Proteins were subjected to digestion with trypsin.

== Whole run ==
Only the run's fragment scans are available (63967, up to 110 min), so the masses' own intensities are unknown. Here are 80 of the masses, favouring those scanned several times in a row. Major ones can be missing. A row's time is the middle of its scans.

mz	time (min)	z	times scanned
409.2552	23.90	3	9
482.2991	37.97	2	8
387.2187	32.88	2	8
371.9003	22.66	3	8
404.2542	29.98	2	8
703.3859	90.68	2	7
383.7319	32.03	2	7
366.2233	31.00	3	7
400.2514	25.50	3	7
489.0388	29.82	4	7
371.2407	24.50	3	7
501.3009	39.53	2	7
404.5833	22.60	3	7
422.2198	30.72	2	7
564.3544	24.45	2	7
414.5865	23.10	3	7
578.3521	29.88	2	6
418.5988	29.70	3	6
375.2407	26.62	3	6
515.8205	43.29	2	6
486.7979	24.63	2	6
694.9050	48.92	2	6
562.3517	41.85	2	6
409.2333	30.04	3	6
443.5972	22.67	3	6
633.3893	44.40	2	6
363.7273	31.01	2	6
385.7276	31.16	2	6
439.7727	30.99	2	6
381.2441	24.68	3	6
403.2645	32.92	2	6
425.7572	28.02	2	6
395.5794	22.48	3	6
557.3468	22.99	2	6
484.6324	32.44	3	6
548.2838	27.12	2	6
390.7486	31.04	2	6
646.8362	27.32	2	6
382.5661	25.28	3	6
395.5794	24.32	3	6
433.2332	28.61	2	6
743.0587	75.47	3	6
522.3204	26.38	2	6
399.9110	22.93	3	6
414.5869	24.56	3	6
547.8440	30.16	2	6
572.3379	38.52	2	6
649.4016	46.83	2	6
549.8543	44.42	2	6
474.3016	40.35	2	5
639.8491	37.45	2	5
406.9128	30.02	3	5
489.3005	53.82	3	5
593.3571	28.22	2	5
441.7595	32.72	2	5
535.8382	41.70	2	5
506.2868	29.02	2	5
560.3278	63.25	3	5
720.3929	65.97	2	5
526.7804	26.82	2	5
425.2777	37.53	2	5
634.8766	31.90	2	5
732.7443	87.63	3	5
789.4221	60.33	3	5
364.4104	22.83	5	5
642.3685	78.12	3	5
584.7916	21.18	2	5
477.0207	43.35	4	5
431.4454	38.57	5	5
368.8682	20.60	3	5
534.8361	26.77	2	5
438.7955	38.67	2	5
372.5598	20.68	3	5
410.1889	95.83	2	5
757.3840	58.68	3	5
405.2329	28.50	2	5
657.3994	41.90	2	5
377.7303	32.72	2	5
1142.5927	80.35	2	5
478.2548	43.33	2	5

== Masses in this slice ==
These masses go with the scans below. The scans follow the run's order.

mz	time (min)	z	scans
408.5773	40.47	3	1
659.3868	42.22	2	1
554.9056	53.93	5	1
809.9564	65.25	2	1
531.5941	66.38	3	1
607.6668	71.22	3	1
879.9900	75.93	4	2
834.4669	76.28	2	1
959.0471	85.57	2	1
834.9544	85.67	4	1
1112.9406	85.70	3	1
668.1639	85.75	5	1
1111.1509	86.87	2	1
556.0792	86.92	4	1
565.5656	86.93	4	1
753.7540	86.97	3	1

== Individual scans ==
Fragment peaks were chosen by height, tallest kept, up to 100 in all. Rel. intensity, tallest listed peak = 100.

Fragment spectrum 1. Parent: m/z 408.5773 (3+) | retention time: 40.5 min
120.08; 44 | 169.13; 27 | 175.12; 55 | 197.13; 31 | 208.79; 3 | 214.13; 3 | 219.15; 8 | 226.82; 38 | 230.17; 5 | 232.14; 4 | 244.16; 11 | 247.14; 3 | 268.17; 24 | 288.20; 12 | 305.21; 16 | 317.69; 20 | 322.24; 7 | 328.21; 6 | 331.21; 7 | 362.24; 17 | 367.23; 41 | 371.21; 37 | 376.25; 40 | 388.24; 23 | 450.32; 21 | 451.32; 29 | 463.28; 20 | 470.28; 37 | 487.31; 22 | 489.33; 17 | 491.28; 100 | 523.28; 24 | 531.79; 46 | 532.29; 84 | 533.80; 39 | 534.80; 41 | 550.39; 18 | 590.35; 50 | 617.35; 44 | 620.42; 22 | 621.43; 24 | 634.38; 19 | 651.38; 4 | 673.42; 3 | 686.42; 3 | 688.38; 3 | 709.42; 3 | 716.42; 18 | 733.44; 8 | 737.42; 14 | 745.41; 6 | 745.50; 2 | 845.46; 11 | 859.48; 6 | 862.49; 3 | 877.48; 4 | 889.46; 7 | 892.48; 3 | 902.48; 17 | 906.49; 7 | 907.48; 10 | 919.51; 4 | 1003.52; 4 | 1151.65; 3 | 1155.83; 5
First choice: (+304.21)-GEVFVGRR 0.99
Labelled peaks:
imm. F 120.08
y1 175.12
GR internal 214.13
VF-28 internal 219.15
y4(2+) 244.16
VF internal 247.14
whole tag 305.21
y5(2+) 317.69
b1 362.24
y6(2+) 367.23
y3-17 371.21
y3 388.24
a2 463.28
y4-17 470.28
y4 487.31
b2 491.28
b3 590.35
y5-17 617.35
y5 634.38
a4 709.42
y6-17 716.42
y6 733.44
b4 737.42
y7-17 845.46
y7 862.49

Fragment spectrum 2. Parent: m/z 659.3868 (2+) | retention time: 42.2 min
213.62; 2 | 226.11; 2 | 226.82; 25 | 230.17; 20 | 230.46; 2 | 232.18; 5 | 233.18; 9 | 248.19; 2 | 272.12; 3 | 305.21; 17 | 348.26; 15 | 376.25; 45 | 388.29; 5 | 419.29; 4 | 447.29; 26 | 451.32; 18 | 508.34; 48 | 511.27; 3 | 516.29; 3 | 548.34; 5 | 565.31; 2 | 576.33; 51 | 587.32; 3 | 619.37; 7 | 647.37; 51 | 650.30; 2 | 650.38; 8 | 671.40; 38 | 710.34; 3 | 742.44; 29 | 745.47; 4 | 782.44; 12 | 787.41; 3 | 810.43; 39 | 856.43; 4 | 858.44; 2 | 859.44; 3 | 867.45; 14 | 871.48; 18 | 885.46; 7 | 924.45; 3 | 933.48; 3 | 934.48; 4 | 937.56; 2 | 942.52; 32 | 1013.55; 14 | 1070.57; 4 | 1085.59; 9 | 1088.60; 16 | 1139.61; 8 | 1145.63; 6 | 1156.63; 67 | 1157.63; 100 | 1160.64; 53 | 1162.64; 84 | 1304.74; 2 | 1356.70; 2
First choice: (+304.21)-AAEAYGK(+304.21) 0.99
Labelled peaks:
AEA internal 272.12
whole tag 305.21
a1 348.26
b1 376.25
a2 419.29
b2 447.29
y1 451.32
y2 508.34
a3 548.34
b3 576.33
a4 619.37
b4 647.37
p-18(2+) 650.38
y3 671.40
y4 742.44
b5 810.43
b6 867.45
y5 871.48
y6 942.52

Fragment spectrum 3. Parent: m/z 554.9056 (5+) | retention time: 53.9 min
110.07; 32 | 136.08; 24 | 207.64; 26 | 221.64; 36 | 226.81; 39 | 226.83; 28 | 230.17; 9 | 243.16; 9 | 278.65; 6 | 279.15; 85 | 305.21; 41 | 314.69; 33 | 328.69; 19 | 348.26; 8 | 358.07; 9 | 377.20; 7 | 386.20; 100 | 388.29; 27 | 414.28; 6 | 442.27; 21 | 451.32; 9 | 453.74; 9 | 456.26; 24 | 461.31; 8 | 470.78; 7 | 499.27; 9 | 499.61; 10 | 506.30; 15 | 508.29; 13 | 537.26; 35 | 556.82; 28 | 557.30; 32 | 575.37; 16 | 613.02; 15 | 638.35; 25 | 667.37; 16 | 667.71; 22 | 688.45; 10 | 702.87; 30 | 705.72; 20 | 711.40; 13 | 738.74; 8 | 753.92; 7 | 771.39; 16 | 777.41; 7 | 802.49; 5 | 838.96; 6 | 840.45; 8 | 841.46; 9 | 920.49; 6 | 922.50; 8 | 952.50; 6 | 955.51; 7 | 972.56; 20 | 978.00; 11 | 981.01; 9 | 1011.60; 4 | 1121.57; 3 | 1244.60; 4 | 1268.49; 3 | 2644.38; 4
First choice: (+304.21)-HDVDYK(+304.21)EYTAGEFK(+304.21)R 0.99
Labelled peaks:
imm. H 110.07
imm. Y 136.08
b1(2+) 221.64
b2(2+) 279.15
whole tag 305.21
b3(2+) 328.69
b4-18(2+) 377.20
b4(2+) 386.20
a1 414.28
b1 442.27
b6(3+) 456.26
y5(2+) 470.78
b7(3+) 499.27
b7(3+) 13C 499.61
y6(2+) 506.30
y7(2+) 556.82
b2 557.30
y10(3+) 613.02
y8(2+) 638.35
y11(3+) 667.37
y11(3+) 13C 667.71
y9(2+) 702.87
y12(3+) 705.72
DYK(+304.21) internal 711.40
y13(3+) 738.74
b4 771.39
y6 1011.60

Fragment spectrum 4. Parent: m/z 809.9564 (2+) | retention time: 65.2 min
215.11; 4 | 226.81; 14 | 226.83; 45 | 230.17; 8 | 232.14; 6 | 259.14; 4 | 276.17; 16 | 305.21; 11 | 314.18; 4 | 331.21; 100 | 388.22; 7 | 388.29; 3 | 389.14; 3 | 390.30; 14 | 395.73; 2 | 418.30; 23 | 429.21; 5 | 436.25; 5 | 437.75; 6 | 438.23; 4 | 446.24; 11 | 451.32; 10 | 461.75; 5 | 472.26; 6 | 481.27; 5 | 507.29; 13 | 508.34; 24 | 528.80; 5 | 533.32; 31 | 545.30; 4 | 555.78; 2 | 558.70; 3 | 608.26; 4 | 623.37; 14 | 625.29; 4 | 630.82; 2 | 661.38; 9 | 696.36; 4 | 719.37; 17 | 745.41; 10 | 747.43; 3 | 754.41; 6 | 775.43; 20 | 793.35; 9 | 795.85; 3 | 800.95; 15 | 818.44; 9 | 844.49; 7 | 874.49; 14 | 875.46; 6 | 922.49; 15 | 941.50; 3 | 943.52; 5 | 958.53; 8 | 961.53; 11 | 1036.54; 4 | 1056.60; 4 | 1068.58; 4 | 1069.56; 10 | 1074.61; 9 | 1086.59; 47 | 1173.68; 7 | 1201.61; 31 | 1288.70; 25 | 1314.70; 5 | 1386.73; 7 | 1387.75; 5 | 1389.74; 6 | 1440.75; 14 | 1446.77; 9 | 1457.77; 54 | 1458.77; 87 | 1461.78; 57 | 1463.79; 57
First choice: (+304.21)-IDQNVSLVDVGR 0.99
Labelled peaks:
y2-17 215.11
y2 232.14
whole tag 305.21
y3-17 314.18
y3 331.21
a1 390.30
b1 418.30
y4-17 429.21
y4 446.24
b2 533.32
y5 545.30
b3 661.38
y7 745.41
a4 747.43
b4 775.43
p-18(2+) 800.95
y8 844.49
b5 874.49
y9-17 941.50
b6-18 943.52
y9 958.53
b6 961.53
b7-18 1056.60
y10-18 1068.58
y10-17 1069.56
b7 1074.61
y10 1086.59
b8 1173.68
y11 1201.61
b9 1288.70

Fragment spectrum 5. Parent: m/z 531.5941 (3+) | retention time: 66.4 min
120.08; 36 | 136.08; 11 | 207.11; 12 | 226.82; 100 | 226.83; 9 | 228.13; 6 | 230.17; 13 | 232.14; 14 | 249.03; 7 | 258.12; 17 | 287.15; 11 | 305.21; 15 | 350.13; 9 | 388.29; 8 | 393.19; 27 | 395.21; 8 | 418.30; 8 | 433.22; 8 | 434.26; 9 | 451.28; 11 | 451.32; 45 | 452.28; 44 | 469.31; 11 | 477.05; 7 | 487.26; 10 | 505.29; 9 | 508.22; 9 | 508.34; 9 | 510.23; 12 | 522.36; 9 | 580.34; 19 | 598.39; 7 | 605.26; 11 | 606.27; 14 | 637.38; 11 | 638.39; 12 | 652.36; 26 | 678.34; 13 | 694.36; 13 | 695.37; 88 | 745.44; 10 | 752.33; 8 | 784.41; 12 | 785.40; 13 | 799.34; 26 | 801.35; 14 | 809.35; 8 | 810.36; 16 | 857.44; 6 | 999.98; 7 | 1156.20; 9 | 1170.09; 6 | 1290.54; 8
First choice: no confident match

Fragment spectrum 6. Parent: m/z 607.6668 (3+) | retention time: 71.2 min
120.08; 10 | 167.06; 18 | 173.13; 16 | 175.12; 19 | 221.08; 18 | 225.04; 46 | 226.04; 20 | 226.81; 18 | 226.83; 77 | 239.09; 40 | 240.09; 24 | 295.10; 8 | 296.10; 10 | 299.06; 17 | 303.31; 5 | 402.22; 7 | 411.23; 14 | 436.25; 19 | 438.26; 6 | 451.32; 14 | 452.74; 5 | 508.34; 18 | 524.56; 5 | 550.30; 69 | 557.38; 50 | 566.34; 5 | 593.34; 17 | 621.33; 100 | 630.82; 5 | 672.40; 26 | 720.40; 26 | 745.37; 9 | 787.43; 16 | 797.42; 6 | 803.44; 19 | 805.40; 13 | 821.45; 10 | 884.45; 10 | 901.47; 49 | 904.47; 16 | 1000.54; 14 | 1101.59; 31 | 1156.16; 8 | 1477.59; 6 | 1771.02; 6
First choice: (+304.21)-MNAVTVNDDGLVLR 0.99
Labelled peaks:
y1 175.12
b1 436.25
b2 550.30
y5 557.38
a3 593.34
b3 621.33
y6 672.40
b4 720.40
y7 787.43
b5-18 803.44
b5 821.45
y8-17 884.45
y8 901.47
y9 1000.54
y10 1101.59

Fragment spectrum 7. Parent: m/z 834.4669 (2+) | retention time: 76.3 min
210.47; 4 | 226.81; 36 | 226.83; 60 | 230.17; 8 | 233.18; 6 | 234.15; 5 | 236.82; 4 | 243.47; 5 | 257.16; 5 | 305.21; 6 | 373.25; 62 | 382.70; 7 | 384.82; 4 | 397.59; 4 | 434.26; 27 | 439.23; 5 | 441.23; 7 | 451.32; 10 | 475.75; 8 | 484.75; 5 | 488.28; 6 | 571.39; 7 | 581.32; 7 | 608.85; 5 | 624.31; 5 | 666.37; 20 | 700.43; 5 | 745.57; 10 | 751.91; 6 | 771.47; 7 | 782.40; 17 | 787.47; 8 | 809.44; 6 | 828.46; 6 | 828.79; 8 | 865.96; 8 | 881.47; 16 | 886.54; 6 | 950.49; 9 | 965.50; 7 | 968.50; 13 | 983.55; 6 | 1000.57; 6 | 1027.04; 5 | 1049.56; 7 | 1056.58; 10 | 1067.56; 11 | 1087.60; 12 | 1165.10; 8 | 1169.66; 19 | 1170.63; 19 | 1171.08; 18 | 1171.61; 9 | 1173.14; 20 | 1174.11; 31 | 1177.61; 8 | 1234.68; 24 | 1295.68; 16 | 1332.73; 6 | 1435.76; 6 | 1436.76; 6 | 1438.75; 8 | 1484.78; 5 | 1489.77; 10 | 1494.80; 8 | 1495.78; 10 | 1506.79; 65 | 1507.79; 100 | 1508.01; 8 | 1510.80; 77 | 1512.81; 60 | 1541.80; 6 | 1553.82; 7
First choice: (+304.21)-EFSNVSVIDVVR 0.99
Labelled peaks:
y2-17 257.16
whole tag 305.21
y3 373.25
b1 434.26
y4 488.28
b2 581.32
y6 700.43
b4 782.40
y7 787.47
b5 881.47
y8 886.54
b6-18 950.49
b6 968.50
y9-17 983.55
y9 1000.57
b7-18 1049.56
b7 1067.56
y10 1087.60
y11 1234.68
b9 1295.68

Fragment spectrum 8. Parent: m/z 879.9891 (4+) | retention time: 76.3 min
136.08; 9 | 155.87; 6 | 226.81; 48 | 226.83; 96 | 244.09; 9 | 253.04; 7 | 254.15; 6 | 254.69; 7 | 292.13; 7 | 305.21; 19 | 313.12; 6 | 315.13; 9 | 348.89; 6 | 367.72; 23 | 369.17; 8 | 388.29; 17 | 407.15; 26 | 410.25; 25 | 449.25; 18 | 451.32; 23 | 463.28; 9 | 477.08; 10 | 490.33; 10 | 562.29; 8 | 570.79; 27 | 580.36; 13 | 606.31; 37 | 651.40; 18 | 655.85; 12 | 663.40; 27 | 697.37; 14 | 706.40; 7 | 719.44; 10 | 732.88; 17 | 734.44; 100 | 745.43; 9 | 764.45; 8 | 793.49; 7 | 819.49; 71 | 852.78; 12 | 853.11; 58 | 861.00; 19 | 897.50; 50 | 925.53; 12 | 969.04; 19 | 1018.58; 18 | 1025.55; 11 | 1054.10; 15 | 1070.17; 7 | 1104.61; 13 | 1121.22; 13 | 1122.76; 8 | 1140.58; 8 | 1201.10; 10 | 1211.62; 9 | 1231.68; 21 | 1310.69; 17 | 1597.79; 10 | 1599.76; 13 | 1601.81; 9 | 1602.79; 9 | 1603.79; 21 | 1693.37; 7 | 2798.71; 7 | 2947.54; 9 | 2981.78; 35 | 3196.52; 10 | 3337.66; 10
First choice: (+304.21)-SASLAYQNAVTAVSEGK(+304.21)PDSIPAAEK(+304.21) 0.99
Labelled peaks:
imm. Y 136.08
whole tag 305.21
PAAE internal 369.17
y5(2+) 410.25
y1 451.32
b2 463.28
y2 580.36
y3 651.40
b4 663.40
SEGK(+304.21) internal 706.40
b5 734.44
y5 819.49
y11(2+) 861.00
b6 897.50
y12(2+) 925.53
y13(2+) 969.04
y14(2+) 1018.58
b7 1025.55
y15(2+) 1054.10
y16(2+) 1104.61
y9 1231.68

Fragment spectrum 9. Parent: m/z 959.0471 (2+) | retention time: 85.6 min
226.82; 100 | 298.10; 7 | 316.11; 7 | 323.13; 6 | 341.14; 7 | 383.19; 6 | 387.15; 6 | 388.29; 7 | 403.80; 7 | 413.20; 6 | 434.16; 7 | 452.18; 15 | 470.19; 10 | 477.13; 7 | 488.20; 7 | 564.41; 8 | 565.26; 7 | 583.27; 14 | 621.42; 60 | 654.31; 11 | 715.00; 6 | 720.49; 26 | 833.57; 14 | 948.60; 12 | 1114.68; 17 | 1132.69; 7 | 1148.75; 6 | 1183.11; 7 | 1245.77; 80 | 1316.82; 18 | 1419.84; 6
First choice: EGEATLAPSLDLVGK(+304.21)I 0.99
Labelled peaks:
b3-18 298.10
b3 316.11
b4 387.15
PSLD internal 413.20
b5-18 470.19
b5 488.20
y2 564.41
b6-18 583.27
y3 621.42
b7-18 654.31
y4 720.49
y5 833.57
y6 948.60
y9 1245.77
y10 1316.82

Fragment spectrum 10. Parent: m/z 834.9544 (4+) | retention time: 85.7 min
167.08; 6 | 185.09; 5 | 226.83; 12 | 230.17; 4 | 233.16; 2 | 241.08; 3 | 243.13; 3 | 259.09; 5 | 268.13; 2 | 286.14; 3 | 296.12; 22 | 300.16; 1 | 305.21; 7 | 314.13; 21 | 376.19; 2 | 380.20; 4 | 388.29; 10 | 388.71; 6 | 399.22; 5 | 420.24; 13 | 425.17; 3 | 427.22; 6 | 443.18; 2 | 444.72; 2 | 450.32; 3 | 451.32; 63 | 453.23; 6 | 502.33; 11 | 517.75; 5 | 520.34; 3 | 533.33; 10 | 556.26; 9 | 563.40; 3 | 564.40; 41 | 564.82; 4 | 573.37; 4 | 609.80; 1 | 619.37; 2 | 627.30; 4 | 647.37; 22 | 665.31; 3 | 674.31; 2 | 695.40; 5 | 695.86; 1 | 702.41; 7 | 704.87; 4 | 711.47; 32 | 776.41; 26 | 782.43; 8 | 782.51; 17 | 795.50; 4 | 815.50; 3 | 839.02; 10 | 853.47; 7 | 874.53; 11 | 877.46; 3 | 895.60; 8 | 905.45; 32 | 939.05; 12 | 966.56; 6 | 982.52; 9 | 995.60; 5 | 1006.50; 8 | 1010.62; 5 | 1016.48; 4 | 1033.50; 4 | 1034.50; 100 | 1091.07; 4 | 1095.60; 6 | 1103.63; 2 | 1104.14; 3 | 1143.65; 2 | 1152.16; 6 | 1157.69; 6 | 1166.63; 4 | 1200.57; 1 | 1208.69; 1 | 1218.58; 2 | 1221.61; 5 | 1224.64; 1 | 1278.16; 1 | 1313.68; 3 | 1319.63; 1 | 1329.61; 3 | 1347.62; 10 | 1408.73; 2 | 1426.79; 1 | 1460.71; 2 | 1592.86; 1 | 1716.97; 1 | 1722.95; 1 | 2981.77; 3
First choice: (+304.21)-DLNEEEPSEIEASK(+304.21)FDLAFIK(+304.21) 0.99
Labelled peaks:
PS-18 internal 167.08
PS internal 185.09
EE-18 internal 241.08
EI internal 243.13
EE internal 259.09
EPS-18 internal 296.12
DLA internal 300.16
whole tag 305.21
EPS internal 314.13
FDL internal 376.19
b1 420.24
PSEI internal 427.22
EEPS internal 443.18
y1 451.32
SK(+304.21)-18 internal 502.33
SK(+304.21) internal 520.34
b2 533.33
PSEIE internal 556.26
y2 564.40
a3 619.37
PSEIEA internal 627.30
b3 647.37
K(+304.21)FD internal 695.40
y3 711.47
b4 776.41
SK(+304.21)FD internal 782.43
y4 782.51
y8(2+) 795.50
y9(2+) 839.02
y10(2+) 874.53
a5 877.46
b5 905.45
y11(2+) 939.05
y12(2+) 995.60
a6 1006.50
y6 1010.62
b6-18 1016.48
b6 1034.50
y14(2+) 1103.63
y14(2+) 13C 1104.14
y15-17(2+) 1143.65
y15(2+) 1152.16
y7 1157.69
b8-18 1200.57
b8 1218.58
b16(2+) 1221.61
b17(2+) 1278.16
b18(2+) 1313.68
a9 1319.63
b9-18 1329.61
b9 1347.62
b10 1460.71

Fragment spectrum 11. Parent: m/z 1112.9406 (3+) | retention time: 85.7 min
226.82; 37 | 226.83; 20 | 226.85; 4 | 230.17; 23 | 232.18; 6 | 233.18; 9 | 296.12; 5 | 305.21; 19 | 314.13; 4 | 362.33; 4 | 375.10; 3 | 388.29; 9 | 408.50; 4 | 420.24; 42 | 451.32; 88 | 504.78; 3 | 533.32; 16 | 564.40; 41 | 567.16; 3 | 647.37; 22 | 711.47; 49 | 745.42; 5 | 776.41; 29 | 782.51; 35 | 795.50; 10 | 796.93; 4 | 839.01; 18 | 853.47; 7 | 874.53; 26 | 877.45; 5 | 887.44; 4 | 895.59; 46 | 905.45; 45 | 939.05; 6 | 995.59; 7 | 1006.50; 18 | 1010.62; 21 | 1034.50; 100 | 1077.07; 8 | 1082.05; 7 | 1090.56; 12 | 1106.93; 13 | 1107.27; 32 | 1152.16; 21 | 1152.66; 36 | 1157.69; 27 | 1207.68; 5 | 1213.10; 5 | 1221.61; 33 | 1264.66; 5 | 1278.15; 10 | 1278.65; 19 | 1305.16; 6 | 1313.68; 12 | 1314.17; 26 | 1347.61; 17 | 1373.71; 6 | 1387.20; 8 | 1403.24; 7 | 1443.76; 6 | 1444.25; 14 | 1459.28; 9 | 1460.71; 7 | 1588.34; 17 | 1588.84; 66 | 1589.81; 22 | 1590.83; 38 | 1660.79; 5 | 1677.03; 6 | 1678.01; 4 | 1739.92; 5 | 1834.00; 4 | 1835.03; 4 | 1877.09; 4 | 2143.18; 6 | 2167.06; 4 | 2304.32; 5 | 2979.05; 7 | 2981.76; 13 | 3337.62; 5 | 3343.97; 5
Same neutral mass as scan 10, at another charge and at about the same time. Recurring here: scan 10's y6, y7, y8(2+), y9(2+), y10(2+), y11(2+), y12(2+) and y15(2+).
First choice: (+304.21)-DLNEEEPSEIEASK(+304.21)FDLAFIK(+304.21) 0.99
Labelled peaks:
EPS-18 internal 296.12
whole tag 305.21
EPS internal 314.13
b1 420.24
y1 451.32
b2 533.32
y2 564.40
b3 647.37
y3 711.47
b4 776.41
y4 782.51
y8(2+) 795.50
y9(2+) 839.01
y10(2+) 874.53
a5 877.45
b5-18 887.44
y5 895.59
b5 905.45
y11(2+) 939.05
y12(2+) 995.59
a6 1006.50
y6 1010.62
b6 1034.50
b14-17(2+) 1082.05
b14(2+) 1090.56
p-18(3+) 1106.93
p-17(3+) 1107.27
y15(2+) 1152.16
y15(2+) 13C 1152.66
y7 1157.69
y16-18(2+) 1207.68
b16-17(2+) 1213.10
b16(2+) 1221.61
b17(2+) 1278.15
b17(2+) 13C 1278.65
b18-17(2+) 1305.16
b18(2+) 1313.68
b18(2+) 13C 1314.17
b9 1347.61
b19(2+) 1387.20
b20(2+) 1443.76
b20(2+) 13C 1444.25
y20(2+) 1459.28
b10 1460.71
b12 1660.79
y9 1677.03
y11 1877.09

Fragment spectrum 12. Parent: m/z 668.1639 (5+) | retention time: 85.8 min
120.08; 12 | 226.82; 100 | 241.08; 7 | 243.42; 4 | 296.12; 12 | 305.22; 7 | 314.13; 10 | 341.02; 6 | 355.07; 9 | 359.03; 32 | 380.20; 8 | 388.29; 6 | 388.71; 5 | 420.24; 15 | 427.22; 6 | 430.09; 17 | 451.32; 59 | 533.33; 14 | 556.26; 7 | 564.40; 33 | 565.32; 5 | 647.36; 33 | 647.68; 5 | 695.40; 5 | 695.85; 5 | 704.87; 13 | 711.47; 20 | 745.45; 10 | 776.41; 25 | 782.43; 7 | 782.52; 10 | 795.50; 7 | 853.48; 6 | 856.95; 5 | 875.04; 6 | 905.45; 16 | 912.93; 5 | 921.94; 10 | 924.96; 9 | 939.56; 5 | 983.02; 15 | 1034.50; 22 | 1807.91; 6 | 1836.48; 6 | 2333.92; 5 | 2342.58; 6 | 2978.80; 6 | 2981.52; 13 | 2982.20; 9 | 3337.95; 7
The same neutral mass as scan 10, at another charge and at about the same time. Shared peaks include that scan's b4, b5, b6, y1, y2, y3, y4 and y8(2+).
First choice: (+304.21)-DLNEEEPSEIEASK(+304.21)FDLAFIK(+304.21) 0.99
Labelled peaks:
imm. F 120.08
EPS-18 internal 296.12
whole tag 305.22
EPS internal 314.13
b1 420.24
PSEI internal 427.22
y1 451.32
b2 533.33
PSEIE internal 556.26
y2 564.40
b3 647.36
K(+304.21)FD internal 695.40
y3 711.47
b4 776.41
SK(+304.21)FD internal 782.43
y4 782.52
y8(2+) 795.50
b5 905.45
b6 1034.50

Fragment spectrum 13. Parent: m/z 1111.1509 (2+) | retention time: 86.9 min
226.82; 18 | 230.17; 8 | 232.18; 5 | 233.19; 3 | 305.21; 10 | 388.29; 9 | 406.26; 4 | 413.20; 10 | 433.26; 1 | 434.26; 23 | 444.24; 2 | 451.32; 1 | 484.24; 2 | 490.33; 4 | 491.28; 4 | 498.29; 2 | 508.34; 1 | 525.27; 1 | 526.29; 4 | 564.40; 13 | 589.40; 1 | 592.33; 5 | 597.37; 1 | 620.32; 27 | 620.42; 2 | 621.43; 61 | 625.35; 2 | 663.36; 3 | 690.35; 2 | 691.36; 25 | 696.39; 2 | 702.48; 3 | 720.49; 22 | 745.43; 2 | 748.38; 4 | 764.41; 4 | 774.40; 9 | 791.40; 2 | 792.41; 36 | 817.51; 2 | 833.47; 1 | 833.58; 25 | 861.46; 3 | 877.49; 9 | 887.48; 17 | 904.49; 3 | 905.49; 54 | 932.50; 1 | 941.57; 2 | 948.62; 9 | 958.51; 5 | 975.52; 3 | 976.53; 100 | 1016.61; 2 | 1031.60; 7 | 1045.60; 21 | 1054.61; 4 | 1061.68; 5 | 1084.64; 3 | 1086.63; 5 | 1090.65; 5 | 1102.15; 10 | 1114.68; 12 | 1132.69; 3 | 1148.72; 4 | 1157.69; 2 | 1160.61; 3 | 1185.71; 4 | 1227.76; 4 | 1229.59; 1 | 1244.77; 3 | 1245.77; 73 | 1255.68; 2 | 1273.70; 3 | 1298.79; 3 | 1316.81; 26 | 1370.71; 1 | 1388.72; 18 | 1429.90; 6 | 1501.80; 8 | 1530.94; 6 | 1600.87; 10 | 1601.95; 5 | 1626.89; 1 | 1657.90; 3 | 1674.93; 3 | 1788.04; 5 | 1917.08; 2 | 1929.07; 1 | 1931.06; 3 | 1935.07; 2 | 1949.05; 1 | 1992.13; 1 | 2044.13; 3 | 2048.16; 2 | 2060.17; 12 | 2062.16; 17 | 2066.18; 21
Relative to scan 9, this peptide measures about 304.21 Da heavier. The peaks in common include scan 9's y2, y3, y4, y5, y9 and y10. Shifted by that mass: that scan's b3 to 620.32, b4 to 691.36, b5 to 792.41.
First choice: (+304.21)-EGEATLAPSLDLVGK(+304.21)I 0.99
Labelled peaks:
whole tag 305.21
a1 406.26
PSLD internal 413.20
b1 434.26
GK(+304.21) internal 490.33
b2 491.28
PSLDL internal 526.29
y2 564.40
VGK(+304.21) internal 589.40
a3 592.33
b3 620.32
y3 621.43
PSLDLV internal 625.35
a4 663.36
b4 691.36
y4-18 702.48
y4 720.49
a5 764.41
b5-18 774.40
b5 792.41
y5 833.58
a6 877.49
b6-18 887.48
b6 905.49
b7-18 958.51
b7 976.53
b15(2+) 1045.60
y7 1061.68
p-18(2+) 1102.15
y8 1148.72
b9 1160.61
y9-18 1227.76
y9 1245.77
b10-18 1255.68
b10 1273.70
y10-18 1298.79
y10 1316.81
b11-18 1370.71
b11 1388.72
y11 1429.90
b12 1501.80
y12 1530.94
b13 1600.87
b14 1657.90
y15 1788.04

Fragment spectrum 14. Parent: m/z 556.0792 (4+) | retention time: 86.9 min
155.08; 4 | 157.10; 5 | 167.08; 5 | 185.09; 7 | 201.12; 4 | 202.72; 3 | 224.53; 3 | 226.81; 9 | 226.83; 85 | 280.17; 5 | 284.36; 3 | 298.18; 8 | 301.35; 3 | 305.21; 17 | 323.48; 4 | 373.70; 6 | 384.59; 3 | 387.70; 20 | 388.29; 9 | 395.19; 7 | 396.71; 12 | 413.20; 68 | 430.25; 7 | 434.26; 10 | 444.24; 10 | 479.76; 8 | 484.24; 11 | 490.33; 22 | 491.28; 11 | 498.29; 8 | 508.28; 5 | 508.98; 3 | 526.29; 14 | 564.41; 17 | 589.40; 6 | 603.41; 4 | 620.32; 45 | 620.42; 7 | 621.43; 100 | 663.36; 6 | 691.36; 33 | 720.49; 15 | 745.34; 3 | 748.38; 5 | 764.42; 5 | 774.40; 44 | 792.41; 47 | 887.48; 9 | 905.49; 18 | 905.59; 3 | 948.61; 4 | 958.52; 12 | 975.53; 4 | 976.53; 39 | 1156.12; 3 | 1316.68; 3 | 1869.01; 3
The same neutral mass as scan 13, at another charge and at about the same time. Recurring here: scan 13's b3, b4, b5, b6, b7, y2, y3 and y4.
First choice: (+304.21)-EGEATLAPSLDLVGK(+304.21)I 0.99
Labelled peaks:
VG internal 157.10
PS-18 internal 167.08
PS internal 185.09
SL internal 201.12
PSL-18 internal 280.17
PSL internal 298.18
whole tag 305.21
PSLD internal 413.20
b1 434.26
GK(+304.21) internal 490.33
b2 491.28
PSLDL internal 526.29
y2 564.41
VGK(+304.21) internal 589.40
y3-18 603.41
b3 620.32
y3 621.43
a4 663.36
b4 691.36
y4 720.49
a5 764.42
b5-18 774.40
b5 792.41
b6-18 887.48
b6 905.49
y6 948.61
b7-18 958.52
b7 976.53

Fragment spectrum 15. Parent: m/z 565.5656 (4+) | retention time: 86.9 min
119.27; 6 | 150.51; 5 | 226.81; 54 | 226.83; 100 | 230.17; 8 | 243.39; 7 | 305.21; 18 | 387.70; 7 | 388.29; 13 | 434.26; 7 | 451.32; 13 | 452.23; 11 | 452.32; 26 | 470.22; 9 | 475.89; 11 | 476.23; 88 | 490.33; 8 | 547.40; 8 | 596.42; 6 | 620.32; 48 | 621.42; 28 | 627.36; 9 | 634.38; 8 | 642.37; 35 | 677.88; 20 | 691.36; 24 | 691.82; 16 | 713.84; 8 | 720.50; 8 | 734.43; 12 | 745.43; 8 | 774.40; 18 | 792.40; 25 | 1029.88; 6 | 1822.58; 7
Against scan 14, this peptide measures about 37.95 Da heavier. Recurring here: that scan's b1, b3, b4, b5, y3 and y4.
First choice: (+304.21)-EGEATLAPSLDLVGK(+304.21)I with a calcium ion in place of two protons (+37.947 Da) (unlocalised) 0.90
Labelled peaks:
whole tag 305.21
b1 434.26
b3 620.32
y3 621.42
y9(2+) 642.37
y10(2+) 677.88
b4 691.36
y4 720.50
y11(2+) 734.43
b5-18 774.40
b5 792.40

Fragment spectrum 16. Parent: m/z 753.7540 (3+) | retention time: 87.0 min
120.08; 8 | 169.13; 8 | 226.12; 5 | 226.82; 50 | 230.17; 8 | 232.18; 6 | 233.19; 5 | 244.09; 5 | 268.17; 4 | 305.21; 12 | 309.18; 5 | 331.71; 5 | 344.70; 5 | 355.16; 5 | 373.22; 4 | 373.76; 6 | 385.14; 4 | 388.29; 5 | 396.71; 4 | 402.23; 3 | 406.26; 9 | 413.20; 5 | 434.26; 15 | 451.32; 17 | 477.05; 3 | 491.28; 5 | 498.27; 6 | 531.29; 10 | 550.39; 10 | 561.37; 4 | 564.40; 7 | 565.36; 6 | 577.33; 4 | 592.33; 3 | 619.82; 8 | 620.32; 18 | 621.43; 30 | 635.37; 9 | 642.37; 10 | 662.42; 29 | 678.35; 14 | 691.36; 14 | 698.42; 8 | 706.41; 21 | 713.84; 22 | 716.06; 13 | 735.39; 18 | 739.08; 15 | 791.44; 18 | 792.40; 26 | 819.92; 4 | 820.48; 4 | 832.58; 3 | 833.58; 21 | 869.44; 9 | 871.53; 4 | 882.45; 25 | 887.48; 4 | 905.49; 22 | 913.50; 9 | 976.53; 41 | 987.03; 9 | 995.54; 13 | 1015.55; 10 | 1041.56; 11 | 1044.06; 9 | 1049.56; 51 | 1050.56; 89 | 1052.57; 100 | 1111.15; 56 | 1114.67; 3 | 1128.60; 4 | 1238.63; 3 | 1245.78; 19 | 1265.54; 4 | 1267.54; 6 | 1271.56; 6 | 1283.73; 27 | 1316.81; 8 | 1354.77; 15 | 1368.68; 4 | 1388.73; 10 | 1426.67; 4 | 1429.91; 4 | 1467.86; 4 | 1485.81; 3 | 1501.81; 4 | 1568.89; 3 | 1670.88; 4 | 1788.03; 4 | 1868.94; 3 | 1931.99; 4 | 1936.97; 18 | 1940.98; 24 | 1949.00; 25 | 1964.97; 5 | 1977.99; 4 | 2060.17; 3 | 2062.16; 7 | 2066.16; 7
Relative to scan 14, the neutral mass is about 37.95 Da heavier. Shared peaks include scan 14's b2, b3, b4, b5, b6, b7, y2 and y3.
First choice: (+304.21)-EGEATLAPSLDLVGK(+304.21)I, carrying a potassium ion in place of a proton (+37.956 Da) at an undetermined site 0.90
Labelled peaks:
whole tag 305.21
a1 406.26
b1 434.26
b2 491.28
y2 564.40
a3 592.33
b3 620.32
y3 621.43
y9(2+) 642.37
b4 691.36
b5 792.40
y13(2+) 820.48
y5 833.58
b6-18 887.48
b6 905.49
y15(2+) 913.50
b7 976.53
y9 1283.73
y10 1354.77
b11 1426.67
y11 1467.86
y12 1568.89

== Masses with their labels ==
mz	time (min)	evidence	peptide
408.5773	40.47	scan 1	(+304.21)-GEVFVGRR
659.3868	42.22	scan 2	(+304.21)-AAEAYGK(+304.21)
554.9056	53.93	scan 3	(+304.21)-HDVDYK(+304.21)EYTAGEFK(+304.21)R
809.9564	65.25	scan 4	(+304.21)-IDQNVSLVDVGR
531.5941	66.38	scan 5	unlabelled
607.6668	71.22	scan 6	(+304.21)-MNAVTVNDDGLVLR
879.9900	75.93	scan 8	(+304.21)-SASLAYQNAVTAVSEGK(+304.21)PDSIPAAEK(+304.21)
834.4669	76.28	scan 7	(+304.21)-EFSNVSVIDVVR
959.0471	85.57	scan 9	EGEATLAPSLDLVGK(+304.21)I
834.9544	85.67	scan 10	(+304.21)-DLNEEEPSEIEASK(+304.21)FDLAFIK(+304.21)
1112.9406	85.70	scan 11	(+304.21)-DLNEEEPSEIEASK(+304.21)FDLAFIK(+304.21)
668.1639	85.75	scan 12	(+304.21)-DLNEEEPSEIEASK(+304.21)FDLAFIK(+304.21)
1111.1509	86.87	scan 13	(+304.21)-EGEATLAPSLDLVGK(+304.21)I
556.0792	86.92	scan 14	(+304.21)-EGEATLAPSLDLVGK(+304.21)I
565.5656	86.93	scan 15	(+304.21)-EGEATLAPSLDLVGK(+304.21)I and a calcium ion in place of two protons (+37.947 Da), position not fixed by the fragments
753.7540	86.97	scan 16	(+304.21)-EGEATLAPSLDLVGK(+304.21)I + a potassium ion in place of a proton (+37.956 Da) (site open)